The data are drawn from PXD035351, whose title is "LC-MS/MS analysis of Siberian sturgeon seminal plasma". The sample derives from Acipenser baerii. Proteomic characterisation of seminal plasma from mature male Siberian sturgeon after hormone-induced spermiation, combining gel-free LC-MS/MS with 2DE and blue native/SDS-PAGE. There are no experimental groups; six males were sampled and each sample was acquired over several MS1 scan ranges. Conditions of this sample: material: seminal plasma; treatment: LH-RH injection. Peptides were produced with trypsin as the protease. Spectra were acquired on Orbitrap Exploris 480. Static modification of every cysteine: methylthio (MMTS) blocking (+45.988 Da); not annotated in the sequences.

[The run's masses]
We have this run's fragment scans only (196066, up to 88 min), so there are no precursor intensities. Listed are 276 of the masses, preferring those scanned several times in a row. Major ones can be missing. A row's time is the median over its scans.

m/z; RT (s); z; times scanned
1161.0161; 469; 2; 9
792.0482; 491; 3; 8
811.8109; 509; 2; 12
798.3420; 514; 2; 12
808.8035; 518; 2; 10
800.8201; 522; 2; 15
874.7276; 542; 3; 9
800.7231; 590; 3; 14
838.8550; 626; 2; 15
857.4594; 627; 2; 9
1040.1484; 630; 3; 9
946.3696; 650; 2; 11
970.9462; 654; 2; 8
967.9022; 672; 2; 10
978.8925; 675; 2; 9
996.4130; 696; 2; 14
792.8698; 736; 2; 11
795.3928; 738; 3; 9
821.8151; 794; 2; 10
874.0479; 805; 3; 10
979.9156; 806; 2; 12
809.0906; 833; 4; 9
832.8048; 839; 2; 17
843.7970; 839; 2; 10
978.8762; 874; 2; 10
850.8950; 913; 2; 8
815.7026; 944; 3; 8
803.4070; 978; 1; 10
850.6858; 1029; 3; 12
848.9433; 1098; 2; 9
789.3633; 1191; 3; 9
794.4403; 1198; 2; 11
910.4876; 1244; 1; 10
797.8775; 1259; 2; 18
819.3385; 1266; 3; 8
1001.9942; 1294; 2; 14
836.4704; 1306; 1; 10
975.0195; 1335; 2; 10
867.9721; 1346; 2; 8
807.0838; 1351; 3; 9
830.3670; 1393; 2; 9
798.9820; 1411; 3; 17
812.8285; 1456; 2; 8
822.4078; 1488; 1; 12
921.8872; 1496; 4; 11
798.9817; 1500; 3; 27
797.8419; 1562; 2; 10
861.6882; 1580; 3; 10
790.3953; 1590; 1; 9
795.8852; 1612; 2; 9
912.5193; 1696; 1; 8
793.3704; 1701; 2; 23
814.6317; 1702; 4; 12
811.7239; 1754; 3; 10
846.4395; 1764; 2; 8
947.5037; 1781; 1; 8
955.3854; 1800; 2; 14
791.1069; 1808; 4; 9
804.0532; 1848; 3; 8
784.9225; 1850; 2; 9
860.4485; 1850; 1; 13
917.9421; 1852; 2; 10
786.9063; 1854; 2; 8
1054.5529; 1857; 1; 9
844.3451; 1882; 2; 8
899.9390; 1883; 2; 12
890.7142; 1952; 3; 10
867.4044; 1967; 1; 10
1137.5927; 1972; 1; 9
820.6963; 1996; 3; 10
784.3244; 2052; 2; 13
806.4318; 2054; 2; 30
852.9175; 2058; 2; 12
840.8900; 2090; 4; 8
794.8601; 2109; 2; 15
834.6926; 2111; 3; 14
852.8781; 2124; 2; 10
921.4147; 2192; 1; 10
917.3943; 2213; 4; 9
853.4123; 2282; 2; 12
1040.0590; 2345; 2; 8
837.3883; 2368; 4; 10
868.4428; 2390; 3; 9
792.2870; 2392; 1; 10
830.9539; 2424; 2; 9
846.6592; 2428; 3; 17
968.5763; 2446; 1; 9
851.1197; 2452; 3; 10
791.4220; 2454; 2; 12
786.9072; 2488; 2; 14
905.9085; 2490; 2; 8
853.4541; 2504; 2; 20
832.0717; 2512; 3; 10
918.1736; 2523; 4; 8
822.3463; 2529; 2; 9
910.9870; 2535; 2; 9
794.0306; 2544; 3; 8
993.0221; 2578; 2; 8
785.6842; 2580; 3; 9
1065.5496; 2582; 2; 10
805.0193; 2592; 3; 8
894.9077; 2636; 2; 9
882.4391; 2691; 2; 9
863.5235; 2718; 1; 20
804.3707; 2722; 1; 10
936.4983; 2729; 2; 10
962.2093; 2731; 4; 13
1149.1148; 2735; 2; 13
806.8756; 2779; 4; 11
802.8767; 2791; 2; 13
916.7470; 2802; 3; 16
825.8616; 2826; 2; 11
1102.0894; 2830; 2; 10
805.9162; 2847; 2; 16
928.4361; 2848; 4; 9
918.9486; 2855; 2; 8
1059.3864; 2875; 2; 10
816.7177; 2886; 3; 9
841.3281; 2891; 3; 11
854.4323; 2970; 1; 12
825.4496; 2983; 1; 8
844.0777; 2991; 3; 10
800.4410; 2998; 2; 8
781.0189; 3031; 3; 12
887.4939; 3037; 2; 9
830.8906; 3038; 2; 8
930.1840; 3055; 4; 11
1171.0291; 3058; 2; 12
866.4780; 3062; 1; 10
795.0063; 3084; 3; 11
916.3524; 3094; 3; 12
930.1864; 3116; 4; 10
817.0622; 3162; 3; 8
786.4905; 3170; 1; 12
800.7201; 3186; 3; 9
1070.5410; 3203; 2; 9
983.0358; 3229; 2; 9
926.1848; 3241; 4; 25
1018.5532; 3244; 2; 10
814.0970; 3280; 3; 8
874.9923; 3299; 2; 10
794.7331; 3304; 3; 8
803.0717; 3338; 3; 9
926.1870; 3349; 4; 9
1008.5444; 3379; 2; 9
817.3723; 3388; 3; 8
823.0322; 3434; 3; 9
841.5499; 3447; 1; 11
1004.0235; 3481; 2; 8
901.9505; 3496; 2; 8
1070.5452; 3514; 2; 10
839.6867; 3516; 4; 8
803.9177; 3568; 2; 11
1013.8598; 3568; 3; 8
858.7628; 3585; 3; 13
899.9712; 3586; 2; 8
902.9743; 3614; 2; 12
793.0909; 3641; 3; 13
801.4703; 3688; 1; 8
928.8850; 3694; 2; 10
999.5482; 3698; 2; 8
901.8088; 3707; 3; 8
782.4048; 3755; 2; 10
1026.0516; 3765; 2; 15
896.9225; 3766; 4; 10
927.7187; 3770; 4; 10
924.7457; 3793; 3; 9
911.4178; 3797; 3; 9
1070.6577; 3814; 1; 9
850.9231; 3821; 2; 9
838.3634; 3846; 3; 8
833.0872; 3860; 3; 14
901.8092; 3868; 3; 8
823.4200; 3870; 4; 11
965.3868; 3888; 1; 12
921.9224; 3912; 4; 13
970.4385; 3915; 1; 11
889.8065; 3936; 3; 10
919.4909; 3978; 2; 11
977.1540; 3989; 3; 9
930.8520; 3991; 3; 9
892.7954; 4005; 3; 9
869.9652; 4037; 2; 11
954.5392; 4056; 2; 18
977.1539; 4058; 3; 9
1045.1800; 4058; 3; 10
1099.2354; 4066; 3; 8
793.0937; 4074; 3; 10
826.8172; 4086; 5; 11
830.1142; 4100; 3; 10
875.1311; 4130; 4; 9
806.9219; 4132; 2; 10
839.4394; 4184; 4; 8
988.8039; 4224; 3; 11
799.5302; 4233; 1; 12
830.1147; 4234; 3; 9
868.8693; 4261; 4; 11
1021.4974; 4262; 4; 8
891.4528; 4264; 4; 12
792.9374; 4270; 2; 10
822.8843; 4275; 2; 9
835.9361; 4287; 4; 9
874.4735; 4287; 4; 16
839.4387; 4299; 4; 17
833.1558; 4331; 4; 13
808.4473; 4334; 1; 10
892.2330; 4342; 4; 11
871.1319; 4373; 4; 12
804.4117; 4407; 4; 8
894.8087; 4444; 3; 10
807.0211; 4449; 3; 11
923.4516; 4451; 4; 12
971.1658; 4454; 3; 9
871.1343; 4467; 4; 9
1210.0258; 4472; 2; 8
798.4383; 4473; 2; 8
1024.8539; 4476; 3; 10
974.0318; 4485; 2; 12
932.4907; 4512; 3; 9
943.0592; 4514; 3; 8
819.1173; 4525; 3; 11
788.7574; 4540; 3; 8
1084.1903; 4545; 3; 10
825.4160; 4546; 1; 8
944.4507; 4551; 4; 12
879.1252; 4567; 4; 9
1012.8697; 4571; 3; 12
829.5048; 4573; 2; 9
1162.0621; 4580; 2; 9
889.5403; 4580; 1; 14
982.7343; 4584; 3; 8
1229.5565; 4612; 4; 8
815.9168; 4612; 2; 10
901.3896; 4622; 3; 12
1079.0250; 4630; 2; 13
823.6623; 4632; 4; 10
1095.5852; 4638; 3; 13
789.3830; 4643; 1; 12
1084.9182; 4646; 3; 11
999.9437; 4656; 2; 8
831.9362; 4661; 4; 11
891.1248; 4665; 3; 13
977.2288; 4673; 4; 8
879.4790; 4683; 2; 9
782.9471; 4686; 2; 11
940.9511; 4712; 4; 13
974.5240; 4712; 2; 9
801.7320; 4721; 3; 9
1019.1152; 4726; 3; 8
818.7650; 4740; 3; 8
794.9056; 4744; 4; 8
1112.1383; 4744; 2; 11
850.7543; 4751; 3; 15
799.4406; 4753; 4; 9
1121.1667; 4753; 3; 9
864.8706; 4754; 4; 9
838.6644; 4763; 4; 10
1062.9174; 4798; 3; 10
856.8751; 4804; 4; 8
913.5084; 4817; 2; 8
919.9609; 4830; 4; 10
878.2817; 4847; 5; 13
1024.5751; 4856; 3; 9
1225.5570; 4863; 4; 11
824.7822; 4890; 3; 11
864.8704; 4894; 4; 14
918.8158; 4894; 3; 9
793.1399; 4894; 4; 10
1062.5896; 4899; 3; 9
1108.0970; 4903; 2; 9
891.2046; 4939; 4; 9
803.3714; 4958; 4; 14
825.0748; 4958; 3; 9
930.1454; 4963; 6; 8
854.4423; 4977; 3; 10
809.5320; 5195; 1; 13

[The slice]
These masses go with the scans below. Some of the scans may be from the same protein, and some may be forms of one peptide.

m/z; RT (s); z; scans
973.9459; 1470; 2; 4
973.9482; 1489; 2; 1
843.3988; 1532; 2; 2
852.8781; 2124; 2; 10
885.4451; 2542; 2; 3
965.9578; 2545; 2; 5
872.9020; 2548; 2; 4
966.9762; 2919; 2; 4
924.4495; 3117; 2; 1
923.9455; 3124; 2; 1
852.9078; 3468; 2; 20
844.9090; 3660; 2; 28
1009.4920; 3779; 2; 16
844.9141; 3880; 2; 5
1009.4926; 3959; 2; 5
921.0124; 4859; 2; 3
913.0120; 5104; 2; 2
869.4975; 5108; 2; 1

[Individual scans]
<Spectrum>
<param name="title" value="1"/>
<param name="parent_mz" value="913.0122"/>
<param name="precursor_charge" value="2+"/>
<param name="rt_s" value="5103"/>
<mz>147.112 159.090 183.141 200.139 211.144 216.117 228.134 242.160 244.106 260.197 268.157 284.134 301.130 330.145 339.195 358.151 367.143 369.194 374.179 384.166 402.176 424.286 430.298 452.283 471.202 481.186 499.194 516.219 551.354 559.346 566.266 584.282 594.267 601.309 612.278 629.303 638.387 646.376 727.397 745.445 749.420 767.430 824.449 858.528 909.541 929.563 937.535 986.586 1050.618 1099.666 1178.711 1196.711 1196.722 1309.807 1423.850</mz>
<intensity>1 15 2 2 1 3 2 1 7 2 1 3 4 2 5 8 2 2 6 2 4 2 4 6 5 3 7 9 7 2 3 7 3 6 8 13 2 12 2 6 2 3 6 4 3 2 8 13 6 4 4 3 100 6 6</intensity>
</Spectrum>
Match: SAGWNIPIGALVSEGILK - 99%
Peak labels: [(147.112, "y1"), (159.090, "immonium W"), (200.139, "internal-NI-CO"), (211.144, "internal-IP"), (228.134, "internal-NI"), (244.106, "internal-GW"), (260.197, "y2"), (301.130, "internal-WN"), (358.151, "internal-GWN"), (374.179, "a4"), (384.166, "b4-H2O"), (402.176, "b4"), (430.298, "y4"), (452.283, "internal-PIGAL"), (499.194, "b5-NH3"), (516.219, "b5"), (551.354, "internal-PIGALV"), (559.346, "y5"), (601.309, "a6"), (612.278, "b6-NH3"), (629.303, "b6"), (646.376, "y6"), (745.445, "y7"), (858.528, "y8"), (929.563, "y9"), (986.586, "y10"), (1099.666, "y11"), (1178.711, "y12-H2O"), (1196.722, "y12"), (1309.807, "y13"), (1423.850, "y14")]

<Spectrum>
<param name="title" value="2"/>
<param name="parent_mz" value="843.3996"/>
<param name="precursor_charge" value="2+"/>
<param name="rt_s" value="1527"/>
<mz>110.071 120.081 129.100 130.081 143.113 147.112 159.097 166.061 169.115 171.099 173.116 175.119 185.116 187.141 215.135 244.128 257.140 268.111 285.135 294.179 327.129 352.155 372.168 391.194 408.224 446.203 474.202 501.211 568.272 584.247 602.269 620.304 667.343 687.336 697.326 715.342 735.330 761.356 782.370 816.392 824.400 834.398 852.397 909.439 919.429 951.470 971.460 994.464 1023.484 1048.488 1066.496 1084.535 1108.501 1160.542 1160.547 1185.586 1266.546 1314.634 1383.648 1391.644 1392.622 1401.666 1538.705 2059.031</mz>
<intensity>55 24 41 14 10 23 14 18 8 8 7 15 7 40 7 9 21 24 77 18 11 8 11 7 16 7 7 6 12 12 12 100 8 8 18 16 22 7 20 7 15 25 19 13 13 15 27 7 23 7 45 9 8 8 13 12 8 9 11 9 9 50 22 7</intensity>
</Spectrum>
Match: FHSETLHVDPDNFK - 99%
Peak labels: [(110.071, "immonium H"), (120.081, "immonium F"), (147.112, "y1"), (257.140, "a2"), (285.135, "b2"), (294.179, "y2"), (327.129, "internal-PDN"), (372.168, "b3"), (391.194, "y3-NH3"), (408.224, "y3"), (474.202, "internal-PDNF"), (501.211, "b4"), (584.247, "b5-H2O"), (620.304, "y5"), (697.326, "b6-H2O"), (715.342, "b6"), (735.330, "y6"), (816.392, "y7-H2O"), (824.400, "a7"), (834.398, "y7"), (852.397, "b7"), (951.470, "b8"), (971.460, "y8"), (1048.488, "b9-H2O"), (1066.496, "b9"), (1084.535, "y9"), (1185.586, "y10"), (1314.634, "y11"), (1383.648, "y12-H2O"), (1392.622, "b12"), (1401.666, "y12"), (1538.705, "y13")]

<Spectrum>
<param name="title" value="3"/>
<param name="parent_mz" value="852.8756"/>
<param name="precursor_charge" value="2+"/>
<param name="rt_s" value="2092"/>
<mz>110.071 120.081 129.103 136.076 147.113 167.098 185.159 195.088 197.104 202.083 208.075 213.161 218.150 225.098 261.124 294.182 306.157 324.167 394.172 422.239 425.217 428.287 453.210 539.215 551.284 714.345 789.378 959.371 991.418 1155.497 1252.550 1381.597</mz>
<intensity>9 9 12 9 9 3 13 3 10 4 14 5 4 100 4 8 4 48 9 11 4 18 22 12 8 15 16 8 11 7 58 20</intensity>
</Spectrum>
Match: SHVEPYYDYEGAFK - 99%
Peak labels: [(110.071, "immonium H"), (120.081, "immonium F"), (129.103, "y1-H2O"), (136.076, "immonium Y"), (147.113, "y1"), (197.104, "a2"), (225.098, "b2"), (261.124, "internal-PY"), (294.182, "y2"), (306.157, "b3-H2O"), (324.167, "b3"), (422.239, "y4"), (425.217, "a4"), (453.210, "b4"), (539.215, "internal-PYYD"), (551.284, "y5"), (714.345, "y6"), (991.418, "b8"), (1155.497, "y9"), (1252.550, "y10"), (1381.597, "y11")]

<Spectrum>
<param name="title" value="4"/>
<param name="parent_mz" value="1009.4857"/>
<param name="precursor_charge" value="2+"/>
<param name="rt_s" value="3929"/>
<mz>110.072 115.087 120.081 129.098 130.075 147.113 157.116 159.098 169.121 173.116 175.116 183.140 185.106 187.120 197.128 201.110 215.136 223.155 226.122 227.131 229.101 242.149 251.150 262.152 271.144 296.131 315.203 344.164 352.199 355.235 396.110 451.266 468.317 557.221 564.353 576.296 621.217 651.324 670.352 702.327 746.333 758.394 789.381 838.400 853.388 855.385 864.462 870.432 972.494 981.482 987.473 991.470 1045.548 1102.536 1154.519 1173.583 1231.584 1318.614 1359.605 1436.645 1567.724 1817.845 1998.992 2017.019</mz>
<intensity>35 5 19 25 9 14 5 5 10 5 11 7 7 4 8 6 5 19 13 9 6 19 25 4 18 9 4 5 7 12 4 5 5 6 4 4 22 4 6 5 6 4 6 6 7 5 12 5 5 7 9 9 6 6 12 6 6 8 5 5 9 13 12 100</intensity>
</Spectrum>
Match: HLTVLDANPNEYELLCK - 90%
Peak labels: [(110.072, "immonium H"), (147.113, "y1"), (223.155, "a2"), (251.150, "b2"), (352.199, "b3"), (451.266, "b4"), (564.353, "b5"), (651.324, "y5"), (746.333, "internal-PNEYEL"), (864.462, "b8"), (1154.519, "y9"), (1436.645, "y12-H2O"), (1567.724, "y13")]

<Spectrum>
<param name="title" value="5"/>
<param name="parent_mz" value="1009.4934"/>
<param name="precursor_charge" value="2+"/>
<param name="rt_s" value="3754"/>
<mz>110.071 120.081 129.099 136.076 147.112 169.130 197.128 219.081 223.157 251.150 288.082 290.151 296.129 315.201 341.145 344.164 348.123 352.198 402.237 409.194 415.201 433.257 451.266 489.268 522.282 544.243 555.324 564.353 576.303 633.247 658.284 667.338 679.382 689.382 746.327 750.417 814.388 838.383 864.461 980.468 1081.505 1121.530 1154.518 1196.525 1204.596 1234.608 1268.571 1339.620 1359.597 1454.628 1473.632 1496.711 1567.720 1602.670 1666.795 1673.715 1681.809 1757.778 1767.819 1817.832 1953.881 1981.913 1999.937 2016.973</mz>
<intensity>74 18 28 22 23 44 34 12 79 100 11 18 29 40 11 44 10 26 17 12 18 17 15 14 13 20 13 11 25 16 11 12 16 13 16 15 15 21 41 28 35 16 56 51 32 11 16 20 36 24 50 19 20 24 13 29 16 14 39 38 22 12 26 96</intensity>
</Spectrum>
The same precursor as scan 4, but 3 min earlier. The peaks in common include that scan's b2, b3, b4, b5, b8, y1, y9 and y13.
Match: HLTVLDANPNEYELLCK - 99%
Peak labels: [(110.071, "immonium H"), (136.076, "immonium Y"), (147.112, "y1"), (223.157, "a2"), (251.150, "b2"), (341.145, "internal-PNE"), (352.198, "b3"), (409.194, "y3"), (433.257, "b4-H2O"), (451.266, "b4"), (522.282, "y4"), (564.353, "b5"), (679.382, "b6"), (750.417, "b7"), (814.388, "y6"), (864.461, "b8"), (1154.518, "y9"), (1204.596, "b11"), (1268.571, "y10"), (1339.620, "y11"), (1454.628, "y12"), (1496.711, "b13"), (1567.720, "y13"), (1666.795, "y14"), (1767.819, "y15")]

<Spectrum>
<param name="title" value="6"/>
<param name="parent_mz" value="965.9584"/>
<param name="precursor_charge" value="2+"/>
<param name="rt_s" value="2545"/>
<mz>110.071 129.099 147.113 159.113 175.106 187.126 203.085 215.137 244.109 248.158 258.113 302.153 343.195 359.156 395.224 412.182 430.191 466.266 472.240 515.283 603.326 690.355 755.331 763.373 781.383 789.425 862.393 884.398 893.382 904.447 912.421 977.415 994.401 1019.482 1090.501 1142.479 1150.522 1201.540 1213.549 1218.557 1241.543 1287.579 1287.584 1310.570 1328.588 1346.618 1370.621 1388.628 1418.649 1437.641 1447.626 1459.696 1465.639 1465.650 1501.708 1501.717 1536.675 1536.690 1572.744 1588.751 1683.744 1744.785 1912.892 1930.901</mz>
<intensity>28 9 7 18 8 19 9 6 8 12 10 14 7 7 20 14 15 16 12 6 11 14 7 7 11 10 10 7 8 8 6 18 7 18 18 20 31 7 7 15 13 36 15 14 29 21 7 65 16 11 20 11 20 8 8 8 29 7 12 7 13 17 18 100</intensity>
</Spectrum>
Match: SVGDAIAHMDDVSHTFTK - 80%
Peak labels: [(110.071, "immonium H"), (147.113, "y1"), (159.113, "a2"), (248.158, "y2"), (359.156, "b4"), (395.224, "y3"), (412.182, "b5-H2O"), (430.191, "b5"), (1370.621, "y12-H2O"), (1388.628, "y12"), (1501.708, "y13"), (1536.675, "b15"), (1572.744, "y14"), (1683.744, "b16"), (1744.785, "y16"), (1930.901, "precursor")]

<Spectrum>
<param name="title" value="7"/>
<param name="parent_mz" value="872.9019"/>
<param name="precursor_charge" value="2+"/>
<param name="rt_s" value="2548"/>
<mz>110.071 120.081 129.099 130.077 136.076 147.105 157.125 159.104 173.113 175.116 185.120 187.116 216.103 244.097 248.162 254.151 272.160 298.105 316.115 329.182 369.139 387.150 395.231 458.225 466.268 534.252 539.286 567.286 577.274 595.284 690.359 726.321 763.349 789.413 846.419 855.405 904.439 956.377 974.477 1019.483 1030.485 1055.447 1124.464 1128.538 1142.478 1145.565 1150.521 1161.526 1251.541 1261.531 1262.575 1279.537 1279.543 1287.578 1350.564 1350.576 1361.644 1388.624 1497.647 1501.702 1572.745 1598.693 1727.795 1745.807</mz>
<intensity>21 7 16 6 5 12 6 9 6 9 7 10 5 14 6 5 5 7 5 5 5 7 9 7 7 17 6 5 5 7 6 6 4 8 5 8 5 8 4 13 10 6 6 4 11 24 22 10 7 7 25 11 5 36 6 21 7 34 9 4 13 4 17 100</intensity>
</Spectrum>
Match: GDAIAHMDDVSHTFTK - 65%
Peak labels: [(110.071, "immonium H"), (120.081, "immonium F"), (244.097, "b3"), (248.162, "y2"), (395.231, "y3"), (1350.576, "b13"), (1388.624, "y12"), (1497.647, "b14"), (1501.702, "y13"), (1572.745, "y14"), (1598.693, "b15")]

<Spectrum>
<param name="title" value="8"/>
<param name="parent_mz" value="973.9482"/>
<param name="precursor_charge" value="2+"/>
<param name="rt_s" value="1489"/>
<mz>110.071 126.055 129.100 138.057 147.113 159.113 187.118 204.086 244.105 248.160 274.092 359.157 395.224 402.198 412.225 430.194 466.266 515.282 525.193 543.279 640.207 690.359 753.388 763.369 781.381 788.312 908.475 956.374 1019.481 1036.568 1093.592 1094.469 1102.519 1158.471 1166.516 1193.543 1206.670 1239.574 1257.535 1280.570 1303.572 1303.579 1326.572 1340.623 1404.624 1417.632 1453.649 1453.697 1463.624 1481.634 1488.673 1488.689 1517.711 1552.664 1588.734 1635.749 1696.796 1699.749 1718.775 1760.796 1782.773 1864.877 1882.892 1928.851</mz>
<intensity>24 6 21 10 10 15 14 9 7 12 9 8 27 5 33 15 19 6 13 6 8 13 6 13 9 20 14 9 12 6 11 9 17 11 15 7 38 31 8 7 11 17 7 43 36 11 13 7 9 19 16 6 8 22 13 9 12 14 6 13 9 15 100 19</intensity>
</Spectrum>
Match: SVGDAIAHM(+15.99)DDVSHTFTK - 90%
Peak labels: [(110.071, "immonium H"), (147.113, "y1"), (159.113, "a2"), (248.160, "y2"), (359.157, "b4"), (395.224, "y3"), (402.198, "a5"), (430.194, "b5"), (515.282, "a6"), (543.279, "b6"), (1340.623, "y12-CH4SO"), (1404.624, "y12"), (1488.673, "b15-CH4SO"), (1517.711, "y13"), (1552.664, "b15"), (1588.734, "y14"), (1635.749, "b16-CH4SO"), (1696.796, "y16-CH4SO"), (1699.749, "b16"), (1760.796, "y16"), (1782.773, "b17-H2O")]

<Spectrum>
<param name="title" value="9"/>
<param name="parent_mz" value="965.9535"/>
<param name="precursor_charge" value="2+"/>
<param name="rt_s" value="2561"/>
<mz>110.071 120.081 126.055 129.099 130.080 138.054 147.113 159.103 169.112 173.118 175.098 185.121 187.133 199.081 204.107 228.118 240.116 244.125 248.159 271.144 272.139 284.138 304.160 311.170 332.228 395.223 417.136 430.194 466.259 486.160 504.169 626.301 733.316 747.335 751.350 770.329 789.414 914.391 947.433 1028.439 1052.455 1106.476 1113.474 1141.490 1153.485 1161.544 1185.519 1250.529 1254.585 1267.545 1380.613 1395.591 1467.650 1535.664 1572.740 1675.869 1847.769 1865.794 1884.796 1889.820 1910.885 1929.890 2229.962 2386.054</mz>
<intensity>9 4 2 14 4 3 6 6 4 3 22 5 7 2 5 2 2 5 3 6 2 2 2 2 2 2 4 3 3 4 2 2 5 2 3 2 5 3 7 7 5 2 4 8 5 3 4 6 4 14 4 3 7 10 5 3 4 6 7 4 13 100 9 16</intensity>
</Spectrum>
Against scan 8, this peptide measures about 15.99 Da lighter. Shared peaks include that scan's b5, y1, y2 and y3. Moved by the same mass: scan 8's y14 to 1572.740.
Match: SVGDAIAHMDDVSHTFTK - 90%
Peak labels: [(110.071, "immonium H"), (120.081, "immonium F"), (147.113, "y1"), (244.125, "b3"), (248.159, "y2"), (395.223, "y3"), (430.194, "b5"), (751.350, "y13^2"), (1572.740, "y14")]

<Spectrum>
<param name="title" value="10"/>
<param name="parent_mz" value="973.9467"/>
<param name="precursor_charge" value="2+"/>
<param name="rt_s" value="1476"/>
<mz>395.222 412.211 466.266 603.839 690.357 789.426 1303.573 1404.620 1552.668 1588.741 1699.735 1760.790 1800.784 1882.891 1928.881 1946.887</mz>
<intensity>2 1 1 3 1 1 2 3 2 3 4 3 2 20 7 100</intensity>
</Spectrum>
Same precursor as scan 8 and at about the same time. Shared peaks include that scan's b15, b16, y12, y14 and y16.
Match: SVGDAIAHM(+15.99)DDVSHTFTK - 90%
Peak labels: [(1404.620, "y12"), (1552.668, "b15"), (1588.741, "y14"), (1699.735, "b16"), (1760.790, "y16"), (1800.784, "b17"), (1946.887, "precursor")]

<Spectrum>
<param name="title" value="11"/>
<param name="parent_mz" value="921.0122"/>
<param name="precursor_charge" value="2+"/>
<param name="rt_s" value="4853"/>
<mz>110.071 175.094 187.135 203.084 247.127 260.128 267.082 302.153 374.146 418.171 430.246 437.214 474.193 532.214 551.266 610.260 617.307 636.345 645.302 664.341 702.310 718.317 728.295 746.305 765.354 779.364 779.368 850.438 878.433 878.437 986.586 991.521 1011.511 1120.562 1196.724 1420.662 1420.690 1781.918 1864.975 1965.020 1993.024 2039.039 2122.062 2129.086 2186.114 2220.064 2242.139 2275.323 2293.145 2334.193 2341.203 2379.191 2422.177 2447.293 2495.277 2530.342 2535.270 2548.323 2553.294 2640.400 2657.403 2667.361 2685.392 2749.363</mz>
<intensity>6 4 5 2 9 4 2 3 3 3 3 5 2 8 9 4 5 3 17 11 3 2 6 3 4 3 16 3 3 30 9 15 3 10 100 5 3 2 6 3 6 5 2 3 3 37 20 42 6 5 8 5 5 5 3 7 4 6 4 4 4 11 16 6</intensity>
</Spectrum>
Match: unknown

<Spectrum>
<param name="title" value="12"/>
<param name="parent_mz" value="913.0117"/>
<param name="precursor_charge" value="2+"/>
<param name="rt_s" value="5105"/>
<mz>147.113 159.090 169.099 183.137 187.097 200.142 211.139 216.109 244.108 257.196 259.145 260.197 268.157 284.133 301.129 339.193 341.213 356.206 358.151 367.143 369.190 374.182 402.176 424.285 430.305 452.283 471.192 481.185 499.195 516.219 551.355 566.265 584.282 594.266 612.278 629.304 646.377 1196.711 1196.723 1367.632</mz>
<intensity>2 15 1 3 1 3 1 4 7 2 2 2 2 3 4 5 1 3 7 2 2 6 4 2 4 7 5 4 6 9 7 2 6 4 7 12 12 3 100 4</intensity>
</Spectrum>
Same precursor as scan 1 and at about the same time. Shared peaks include that scan's b4, b5, b6, y1, y2, y4, y6 and y12.
Match: SAGWNIPIGALVSEGILK - 90%
Peak labels: [(147.113, "y1"), (159.090, "immonium W"), (244.108, "internal-GW"), (260.197, "y2"), (301.129, "internal-WN"), (358.151, "internal-GWN"), (374.182, "a4"), (402.176, "b4"), (430.305, "y4"), (452.283, "internal-PIGAL"), (499.195, "b5-NH3"), (516.219, "b5"), (551.355, "internal-PIGALV"), (612.278, "b6-NH3"), (629.304, "b6"), (646.377, "y6"), (1196.723, "y12")]

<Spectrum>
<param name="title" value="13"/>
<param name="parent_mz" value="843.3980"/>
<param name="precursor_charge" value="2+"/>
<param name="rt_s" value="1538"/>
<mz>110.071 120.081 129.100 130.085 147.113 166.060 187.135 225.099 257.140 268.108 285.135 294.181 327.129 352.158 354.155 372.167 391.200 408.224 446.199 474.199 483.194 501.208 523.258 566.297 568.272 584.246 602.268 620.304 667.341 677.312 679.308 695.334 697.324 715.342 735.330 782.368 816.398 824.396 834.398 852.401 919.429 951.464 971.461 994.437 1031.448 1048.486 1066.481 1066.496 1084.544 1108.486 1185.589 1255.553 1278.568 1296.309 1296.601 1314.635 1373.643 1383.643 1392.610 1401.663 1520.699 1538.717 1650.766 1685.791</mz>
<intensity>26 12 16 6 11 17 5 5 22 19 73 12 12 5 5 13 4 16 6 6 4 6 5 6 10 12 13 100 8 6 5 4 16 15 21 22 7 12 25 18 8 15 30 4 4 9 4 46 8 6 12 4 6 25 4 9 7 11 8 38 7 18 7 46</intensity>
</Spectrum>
The same precursor as scan 2 and at about the same time. Recurring here: scan 2's y6, y7, y8, y9, y10, y11, y12 and y13.
Match: FHSETLHVDPDNFK - 99%
Peak labels: [(110.071, "immonium H"), (120.081, "immonium F"), (130.085, "y1-NH3"), (147.113, "y1"), (225.099, "internal-HS"), (257.140, "a2"), (285.135, "b2"), (294.181, "y2"), (327.129, "internal-PDN"), (354.155, "b3-H2O"), (372.167, "b3"), (391.200, "y3-NH3"), (408.224, "y3"), (474.199, "internal-PDNF"), (483.194, "b4-H2O"), (501.208, "b4"), (584.246, "b5-H2O"), (620.304, "y5"), (697.324, "b6-H2O"), (715.342, "b6"), (735.330, "y6"), (834.398, "y7"), (852.401, "b7"), (951.464, "b8"), (971.461, "y8"), (1048.486, "b9-H2O"), (1066.496, "b9"), (1084.544, "y9"), (1185.589, "y10"), (1278.568, "b11"), (1314.635, "y11"), (1383.643, "y12-H2O"), (1392.610, "b12"), (1401.663, "y12"), (1538.717, "y13"), (1685.791, "precursor")]

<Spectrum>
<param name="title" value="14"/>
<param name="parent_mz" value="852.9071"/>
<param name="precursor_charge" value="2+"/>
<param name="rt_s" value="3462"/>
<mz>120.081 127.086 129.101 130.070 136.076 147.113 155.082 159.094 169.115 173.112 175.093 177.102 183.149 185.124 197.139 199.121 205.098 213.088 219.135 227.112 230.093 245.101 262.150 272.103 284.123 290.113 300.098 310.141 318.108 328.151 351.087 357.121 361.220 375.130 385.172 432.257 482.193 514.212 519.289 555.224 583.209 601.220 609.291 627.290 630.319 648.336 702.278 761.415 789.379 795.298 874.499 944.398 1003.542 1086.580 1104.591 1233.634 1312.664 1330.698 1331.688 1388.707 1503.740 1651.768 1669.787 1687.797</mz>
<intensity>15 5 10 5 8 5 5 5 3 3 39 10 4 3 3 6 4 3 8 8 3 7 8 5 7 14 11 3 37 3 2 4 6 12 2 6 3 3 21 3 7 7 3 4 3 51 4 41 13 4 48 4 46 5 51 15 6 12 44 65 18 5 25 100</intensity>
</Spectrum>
Match: W(+15.99)DGPETELIESAVSR - 75%
Peak labels: [(127.086, "internal-GP-CO"), (155.082, "internal-GP"), (159.094, "immonium W"), (262.150, "y2"), (284.123, "internal-GPE"), (290.113, "a2"), (300.098, "b2-H2O"), (310.141, "internal-PET-H2O"), (318.108, "b2"), (328.151, "internal-PET"), (357.121, "b3-H2O"), (361.220, "y3"), (375.130, "b3"), (385.172, "internal-GPET"), (432.257, "y4"), (519.289, "y5"), (583.209, "b5-H2O"), (601.220, "b5"), (630.319, "y6-H2O"), (648.336, "y6"), (702.278, "b6"), (761.415, "y7"), (874.499, "y8"), (944.398, "b8"), (1003.542, "y9"), (1086.580, "y10-H2O"), (1104.591, "y10"), (1233.634, "y11"), (1312.664, "y12-H2O"), (1330.698, "y12")]

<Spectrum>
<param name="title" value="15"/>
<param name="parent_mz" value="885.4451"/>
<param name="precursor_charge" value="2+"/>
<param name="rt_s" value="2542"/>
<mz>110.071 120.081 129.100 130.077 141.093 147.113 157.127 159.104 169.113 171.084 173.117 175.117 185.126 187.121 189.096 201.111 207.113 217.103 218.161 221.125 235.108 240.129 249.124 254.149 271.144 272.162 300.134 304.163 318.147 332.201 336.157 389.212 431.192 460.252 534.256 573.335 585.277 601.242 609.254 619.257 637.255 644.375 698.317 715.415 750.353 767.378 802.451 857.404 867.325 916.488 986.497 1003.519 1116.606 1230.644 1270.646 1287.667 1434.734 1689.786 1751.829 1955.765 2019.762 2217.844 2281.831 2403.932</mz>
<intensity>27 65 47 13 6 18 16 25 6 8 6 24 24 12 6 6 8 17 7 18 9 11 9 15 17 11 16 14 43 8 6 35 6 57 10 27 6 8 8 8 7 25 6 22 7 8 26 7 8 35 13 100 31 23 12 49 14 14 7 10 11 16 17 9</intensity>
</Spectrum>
Match: FTSFGNVSNAAAIAGNTK - 90%
Peak labels: [(120.081, "immonium F"), (147.113, "y1"), (249.124, "b2"), (318.147, "b3-H2O"), (336.157, "b3"), (1116.606, "y12"), (1230.644, "y13"), (1270.646, "y14-NH3"), (1287.667, "y14"), (1434.734, "y15")]

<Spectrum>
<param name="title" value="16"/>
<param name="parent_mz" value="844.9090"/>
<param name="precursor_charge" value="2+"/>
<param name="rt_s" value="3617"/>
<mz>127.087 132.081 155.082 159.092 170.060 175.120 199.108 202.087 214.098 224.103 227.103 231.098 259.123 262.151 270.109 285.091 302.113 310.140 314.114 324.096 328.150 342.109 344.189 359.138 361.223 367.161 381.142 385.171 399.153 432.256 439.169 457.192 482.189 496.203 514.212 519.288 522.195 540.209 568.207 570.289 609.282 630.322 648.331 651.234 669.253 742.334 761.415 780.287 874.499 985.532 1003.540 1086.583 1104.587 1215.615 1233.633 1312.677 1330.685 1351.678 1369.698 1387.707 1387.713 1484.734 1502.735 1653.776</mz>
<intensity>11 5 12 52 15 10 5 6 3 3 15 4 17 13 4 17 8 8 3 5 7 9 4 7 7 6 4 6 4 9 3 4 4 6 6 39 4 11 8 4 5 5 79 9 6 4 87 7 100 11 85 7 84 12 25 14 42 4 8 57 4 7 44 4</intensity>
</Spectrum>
Match: WDGPETELIESAVSR - 99%
Peak labels: [(127.087, "internal-GP-CO"), (155.082, "internal-GP"), (159.092, "immonium W"), (175.120, "y1"), (199.108, "internal-PE-CO"), (227.103, "internal-PE"), (231.098, "internal-ET"), (262.151, "y2"), (270.109, "internal-DGP"), (302.113, "b2"), (310.140, "internal-PET-H2O"), (328.150, "internal-PET"), (344.189, "y3-NH3"), (359.138, "b3"), (361.223, "y3"), (385.171, "internal-GPET"), (399.153, "internal-DGPE"), (432.256, "y4"), (457.192, "internal-PETE"), (519.288, "y5"), (630.322, "y6-H2O"), (648.331, "y6"), (761.415, "y7"), (874.499, "y8"), (985.532, "y9-H2O"), (1003.540, "y9"), (1086.583, "y10-H2O"), (1104.587, "y10"), (1215.615, "y11-H2O"), (1233.633, "y11"), (1312.677, "y12-H2O"), (1330.685, "y12"), (1369.698, "y13-H2O"), (1387.707, "y13"), (1484.734, "y14-H2O"), (1502.735, "y14")]

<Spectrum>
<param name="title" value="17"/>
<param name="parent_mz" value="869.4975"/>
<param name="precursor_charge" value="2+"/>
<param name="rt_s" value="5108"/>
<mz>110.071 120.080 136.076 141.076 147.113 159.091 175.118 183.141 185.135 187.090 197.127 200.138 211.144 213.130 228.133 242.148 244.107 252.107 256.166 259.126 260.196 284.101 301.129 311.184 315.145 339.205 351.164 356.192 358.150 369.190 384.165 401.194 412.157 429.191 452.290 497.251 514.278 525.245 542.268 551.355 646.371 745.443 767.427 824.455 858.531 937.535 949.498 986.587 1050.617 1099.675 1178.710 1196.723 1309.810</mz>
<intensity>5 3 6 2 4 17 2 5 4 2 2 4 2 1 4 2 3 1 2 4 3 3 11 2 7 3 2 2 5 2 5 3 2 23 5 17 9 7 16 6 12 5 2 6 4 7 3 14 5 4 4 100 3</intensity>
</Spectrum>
Relative to scan 12, this peptide measures about 87.03 Da lighter. Shared peaks include that scan's y1, y2, y6 and y12. Shifted by that mass: that scan's b4 to 315.145 (b3 here), b5 to 429.191 (b4 here), b6 to 542.268 (b5 here).
Match: AGWNIPIGALVSEGILK - 99%
Peak labels: [(147.113, "y1"), (159.091, "immonium W"), (200.138, "internal-NI-CO"), (211.144, "internal-IP"), (228.133, "internal-NI"), (242.148, "internal-IGA"), (244.107, "internal-GW"), (260.196, "y2"), (301.129, "internal-WN"), (315.145, "b3"), (358.150, "internal-GWN"), (401.194, "a4"), (412.157, "b4-NH3"), (429.191, "b4"), (452.290, "internal-PIGAL"), (514.278, "a5"), (525.245, "b5-NH3"), (542.268, "b5"), (551.355, "internal-PIGALV"), (646.371, "y6"), (745.443, "y7"), (858.531, "y8"), (986.587, "y10"), (1099.675, "y11"), (1178.710, "y12-H2O"), (1196.723, "y12"), (1309.810, "y13")]

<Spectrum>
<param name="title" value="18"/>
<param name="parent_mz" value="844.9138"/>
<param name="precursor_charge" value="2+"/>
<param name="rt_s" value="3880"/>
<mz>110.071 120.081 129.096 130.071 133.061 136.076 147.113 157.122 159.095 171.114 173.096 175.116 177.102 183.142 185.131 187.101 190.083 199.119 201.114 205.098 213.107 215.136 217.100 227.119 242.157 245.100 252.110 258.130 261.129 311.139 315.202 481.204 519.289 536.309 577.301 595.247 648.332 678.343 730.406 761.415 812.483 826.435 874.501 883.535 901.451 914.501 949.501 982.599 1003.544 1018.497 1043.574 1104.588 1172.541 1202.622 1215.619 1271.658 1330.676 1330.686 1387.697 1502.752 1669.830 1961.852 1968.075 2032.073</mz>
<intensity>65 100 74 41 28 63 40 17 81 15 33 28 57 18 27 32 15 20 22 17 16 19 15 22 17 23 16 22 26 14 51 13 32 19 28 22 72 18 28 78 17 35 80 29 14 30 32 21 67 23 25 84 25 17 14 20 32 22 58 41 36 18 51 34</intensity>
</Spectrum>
Same precursor as scan 16, but 4 min later. The peaks in common include scan 16's y5, y6, y7, y8, y9, y10, y12 and y13.
Match: WDGPETELIESAVSR - 99%
Peak labels: [(519.289, "y5"), (648.332, "y6"), (761.415, "y7"), (874.501, "y8"), (1003.544, "y9"), (1104.588, "y10"), (1215.619, "y11-H2O"), (1330.686, "y12"), (1387.697, "y13")]

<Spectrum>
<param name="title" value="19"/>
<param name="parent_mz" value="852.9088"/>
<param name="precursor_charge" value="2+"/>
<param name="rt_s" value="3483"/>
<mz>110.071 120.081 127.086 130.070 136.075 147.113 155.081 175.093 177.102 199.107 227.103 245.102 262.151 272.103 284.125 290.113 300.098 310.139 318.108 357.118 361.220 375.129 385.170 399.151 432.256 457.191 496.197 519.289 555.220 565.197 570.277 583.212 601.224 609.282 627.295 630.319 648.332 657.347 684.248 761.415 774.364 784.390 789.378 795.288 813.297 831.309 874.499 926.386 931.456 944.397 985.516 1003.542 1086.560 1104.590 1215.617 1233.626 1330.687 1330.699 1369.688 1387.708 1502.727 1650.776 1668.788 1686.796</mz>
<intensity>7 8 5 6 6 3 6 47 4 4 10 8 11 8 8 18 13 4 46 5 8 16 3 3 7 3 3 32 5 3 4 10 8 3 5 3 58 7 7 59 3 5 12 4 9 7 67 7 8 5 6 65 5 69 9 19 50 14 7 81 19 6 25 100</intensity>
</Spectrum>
Against scan 18, the neutral mass is about 15.99 Da heavier. Recurring here: scan 18's y5, y6, y7, y8, y9, y10, y12 and y13.
Match: W(+15.99)DGPETELIESAVSR - 90%
Peak labels: [(127.086, "internal-GP-CO"), (155.081, "internal-GP"), (199.107, "internal-PE-CO"), (227.103, "internal-PE"), (262.151, "y2"), (284.125, "internal-GPE"), (290.113, "a2"), (300.098, "b2-H2O"), (318.108, "b2"), (357.118, "b3-H2O"), (361.220, "y3"), (375.129, "b3"), (385.170, "internal-GPET"), (399.151, "internal-DGPE"), (432.256, "y4"), (457.191, "internal-PETE"), (519.289, "y5"), (570.277, "internal-PETEL"), (583.212, "b5-H2O"), (601.224, "b5"), (630.319, "y6-H2O"), (648.332, "y6"), (761.415, "y7"), (831.309, "b7"), (874.499, "y8"), (926.386, "b8-H2O"), (944.397, "b8"), (1003.542, "y9"), (1104.590, "y10"), (1215.617, "y11-H2O"), (1233.626, "y11"), (1330.687, "y12"), (1369.688, "y13-H2O"), (1387.708, "y13"), (1502.727, "y14")]

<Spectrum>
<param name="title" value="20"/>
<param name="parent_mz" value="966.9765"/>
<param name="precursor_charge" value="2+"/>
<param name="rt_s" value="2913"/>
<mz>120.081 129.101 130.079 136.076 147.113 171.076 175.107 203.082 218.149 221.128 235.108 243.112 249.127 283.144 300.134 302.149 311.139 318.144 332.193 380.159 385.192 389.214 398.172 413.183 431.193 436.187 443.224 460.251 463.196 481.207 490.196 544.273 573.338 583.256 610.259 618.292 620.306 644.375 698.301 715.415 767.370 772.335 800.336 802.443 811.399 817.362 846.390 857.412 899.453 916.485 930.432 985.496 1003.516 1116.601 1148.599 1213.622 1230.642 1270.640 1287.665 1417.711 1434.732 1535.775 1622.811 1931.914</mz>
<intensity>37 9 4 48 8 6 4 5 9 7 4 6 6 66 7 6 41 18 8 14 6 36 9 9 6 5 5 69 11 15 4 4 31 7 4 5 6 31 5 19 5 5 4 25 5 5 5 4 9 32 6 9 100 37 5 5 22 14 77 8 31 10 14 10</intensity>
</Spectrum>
Match: YFSTFGNVSNAAAIAGNTK - 50%; or YFTSFGNVSNAAAIAGNTK - 25%
These differ by one swap of neighbours.
Peak labels for the first candidate: [(120.081, "immonium F"), (129.101, "y1-H2O"), (136.076, "immonium Y"), (147.113, "y1"), (235.108, "internal-FS"), (283.144, "a2"), (311.139, "b2"), (380.159, "b3-H2O"), (398.172, "b3"), (481.207, "b4-H2O"), (1116.601, "y12"), (1213.622, "y13-NH3"), (1230.642, "y13"), (1270.640, "y14-NH3"), (1287.665, "y14"), (1417.711, "y15-NH3"), (1434.732, "y15"), (1535.775, "y16"), (1622.811, "y17")]

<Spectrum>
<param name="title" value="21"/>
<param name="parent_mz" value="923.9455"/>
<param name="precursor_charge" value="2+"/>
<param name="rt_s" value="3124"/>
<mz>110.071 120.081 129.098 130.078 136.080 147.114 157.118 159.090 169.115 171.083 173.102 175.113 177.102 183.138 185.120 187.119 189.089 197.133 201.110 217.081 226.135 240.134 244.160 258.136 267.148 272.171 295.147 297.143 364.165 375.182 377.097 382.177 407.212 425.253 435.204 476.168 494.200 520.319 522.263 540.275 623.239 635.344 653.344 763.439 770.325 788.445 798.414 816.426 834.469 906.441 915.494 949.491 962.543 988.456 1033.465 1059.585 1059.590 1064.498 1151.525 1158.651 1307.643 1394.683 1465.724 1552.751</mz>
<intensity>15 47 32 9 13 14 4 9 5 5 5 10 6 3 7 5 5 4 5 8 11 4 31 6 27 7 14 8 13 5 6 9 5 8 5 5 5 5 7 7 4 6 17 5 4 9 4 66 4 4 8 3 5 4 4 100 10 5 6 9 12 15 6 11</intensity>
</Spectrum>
Match: FFSASCVPGAAKDLYPK - 99%
Peak labels: [(120.081, "immonium F"), (147.114, "y1"), (267.148, "a2"), (295.147, "b2"), (364.165, "b3-H2O"), (382.177, "b3"), (425.253, "internal-PGAAK"), (435.204, "b4-H2O"), (520.319, "y4"), (635.344, "y5"), (763.439, "y6"), (834.469, "y7"), (962.543, "y9"), (1059.585, "y10"), (1158.651, "y11"), (1307.643, "y12"), (1394.683, "y13"), (1465.724, "y14"), (1552.751, "y15")]

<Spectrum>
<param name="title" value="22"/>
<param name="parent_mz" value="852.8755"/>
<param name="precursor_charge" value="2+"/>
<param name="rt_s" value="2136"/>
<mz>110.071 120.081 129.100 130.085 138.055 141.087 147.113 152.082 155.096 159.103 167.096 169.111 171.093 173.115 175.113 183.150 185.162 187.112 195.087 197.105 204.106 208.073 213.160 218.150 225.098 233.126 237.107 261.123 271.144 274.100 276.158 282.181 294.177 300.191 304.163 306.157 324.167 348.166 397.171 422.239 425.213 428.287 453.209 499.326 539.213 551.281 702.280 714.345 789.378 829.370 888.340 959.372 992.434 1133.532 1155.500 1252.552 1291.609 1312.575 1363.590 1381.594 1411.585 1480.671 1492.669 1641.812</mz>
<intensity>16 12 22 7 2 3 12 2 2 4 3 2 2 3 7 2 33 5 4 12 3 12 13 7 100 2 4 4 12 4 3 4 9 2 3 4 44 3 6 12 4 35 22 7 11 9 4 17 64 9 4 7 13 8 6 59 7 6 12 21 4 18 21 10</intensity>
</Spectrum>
Same precursor as scan 3. The peaks in common include that scan's y1, y2, y4, y5, y6, y9, y10 and y11.
Match: SHVEPYYDYEGAFK - 99%
Peak labels: [(110.071, "immonium H"), (120.081, "immonium F"), (130.085, "y1-NH3"), (147.113, "y1"), (197.105, "a2"), (225.098, "b2"), (233.126, "internal-PY-CO"), (261.123, "internal-PY"), (294.177, "y2"), (306.157, "b3-H2O"), (324.167, "b3"), (422.239, "y4"), (425.213, "a4"), (453.209, "b4"), (539.213, "internal-PYYD"), (551.281, "y5"), (702.280, "internal-PYYDY"), (714.345, "y6"), (829.370, "y7"), (992.434, "y8"), (1155.500, "y9"), (1252.552, "y10"), (1363.590, "y11-H2O"), (1381.594, "y11"), (1411.585, "b12"), (1480.671, "y12")]

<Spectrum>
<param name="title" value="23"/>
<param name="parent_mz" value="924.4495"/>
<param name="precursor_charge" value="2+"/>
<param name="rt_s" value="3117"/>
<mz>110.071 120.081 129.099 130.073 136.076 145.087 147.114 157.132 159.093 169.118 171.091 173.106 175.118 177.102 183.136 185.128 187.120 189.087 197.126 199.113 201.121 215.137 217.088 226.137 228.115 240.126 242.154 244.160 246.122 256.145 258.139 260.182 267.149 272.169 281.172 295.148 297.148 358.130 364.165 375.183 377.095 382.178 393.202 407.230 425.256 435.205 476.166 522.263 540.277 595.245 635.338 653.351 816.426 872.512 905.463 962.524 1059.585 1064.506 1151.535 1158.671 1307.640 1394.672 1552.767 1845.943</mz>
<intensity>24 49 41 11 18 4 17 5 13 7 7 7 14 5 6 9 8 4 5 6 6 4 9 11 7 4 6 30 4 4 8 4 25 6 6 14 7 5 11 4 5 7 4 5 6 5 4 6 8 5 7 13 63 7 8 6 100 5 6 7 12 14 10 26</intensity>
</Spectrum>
Match: FFSASCVPGAAKDLYPK at M+1 - 99%
Peak labels: [(120.081, "immonium F"), (136.076, "immonium Y"), (147.114, "y1"), (267.149, "a2"), (295.148, "b2"), (364.165, "b3-H2O"), (382.178, "b3"), (407.230, "y3"), (435.205, "b4-H2O"), (540.277, "internal-PGAAKD"), (635.338, "y5"), (962.524, "y9"), (1059.585, "y10"), (1158.671, "y11"), (1307.640, "y12"), (1394.672, "y13"), (1552.767, "y15")]

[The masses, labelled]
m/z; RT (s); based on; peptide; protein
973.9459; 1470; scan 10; SVGDAIAHM(+15.99)DDVSHTFTK; hbb2 (or a close relative)
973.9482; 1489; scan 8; SVGDAIAHM(+15.99)DDVSHTFTK; hbb2 (or a close relative)
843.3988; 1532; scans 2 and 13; FHSETLHVDPDNFK; hbb2 (or a close relative)
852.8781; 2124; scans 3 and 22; SHVEPYYDYEGAFK; Transferrin-like domain-containing protein (A0A444U8B4)
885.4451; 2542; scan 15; FTSFGNVSNAAAIAGNTK; hbb2 (or a close relative)
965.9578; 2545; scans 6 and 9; SVGDAIAHMDDVSHTFTK; hbb2 (or a close relative)
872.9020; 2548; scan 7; GDAIAHMDDVSHTFTK (uncertain); hbb2 (or a close relative), if the peptide is right
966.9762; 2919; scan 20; YFSTFGNVSNAAAIAGNTK (only a guess); -
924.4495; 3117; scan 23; FFSASCVPGAAKDLYPK at M+1; Transferrin-like domain-containing protein (A0A444U8B4)
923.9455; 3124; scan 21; FFSASCVPGAAKDLYPK; Transferrin-like domain-containing protein (A0A444U8B4)
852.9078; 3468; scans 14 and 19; W(+15.99)DGPETELIESAVSR; Transferrin-like domain-containing protein (A0A444U8B4)
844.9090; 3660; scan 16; WDGPETELIESAVSR; Transferrin-like domain-containing protein (A0A444U8B4)
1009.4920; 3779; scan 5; HLTVLDANPNEYELLCK; Transferrin-like domain-containing protein (A0A444U8B4)
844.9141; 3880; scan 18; WDGPETELIESAVSR; Transferrin-like domain-containing protein (A0A444U8B4)
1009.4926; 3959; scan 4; HLTVLDANPNEYELLCK; Transferrin-like domain-containing protein (A0A444U8B4)
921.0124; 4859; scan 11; no label; -
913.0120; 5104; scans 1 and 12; SAGWNIPIGALVSEGILK; Transferrin-like domain-containing protein (A0A444U8B4)
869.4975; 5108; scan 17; AGWNIPIGALVSEGILK; Transferrin-like domain-containing protein (A0A444U8B4)

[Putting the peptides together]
- Scans 1, 3, 4, 5, 12, 16, 17, 18, 19, 21, 22 and 23: 6 peptides of Transferrin-like domain-containing protein (EOD39_6957, A0A444U8B4, Acipenser ruthenus). These scans cover residues 136-185, 196-209 and 223-239 of its 697 residues. Scan 14 may belong here too.
- Scans 2, 8, 9, 10, 13 and 15: 3 peptides of Hemoglobin subunit beta-2-like (hbb2, A0AAD8D5H4, Acipenser oxyrinchus). These scans cover residues 43-60, 71-88 and 92-105 of its 147 residues. Scans 6 and 7 may belong here too.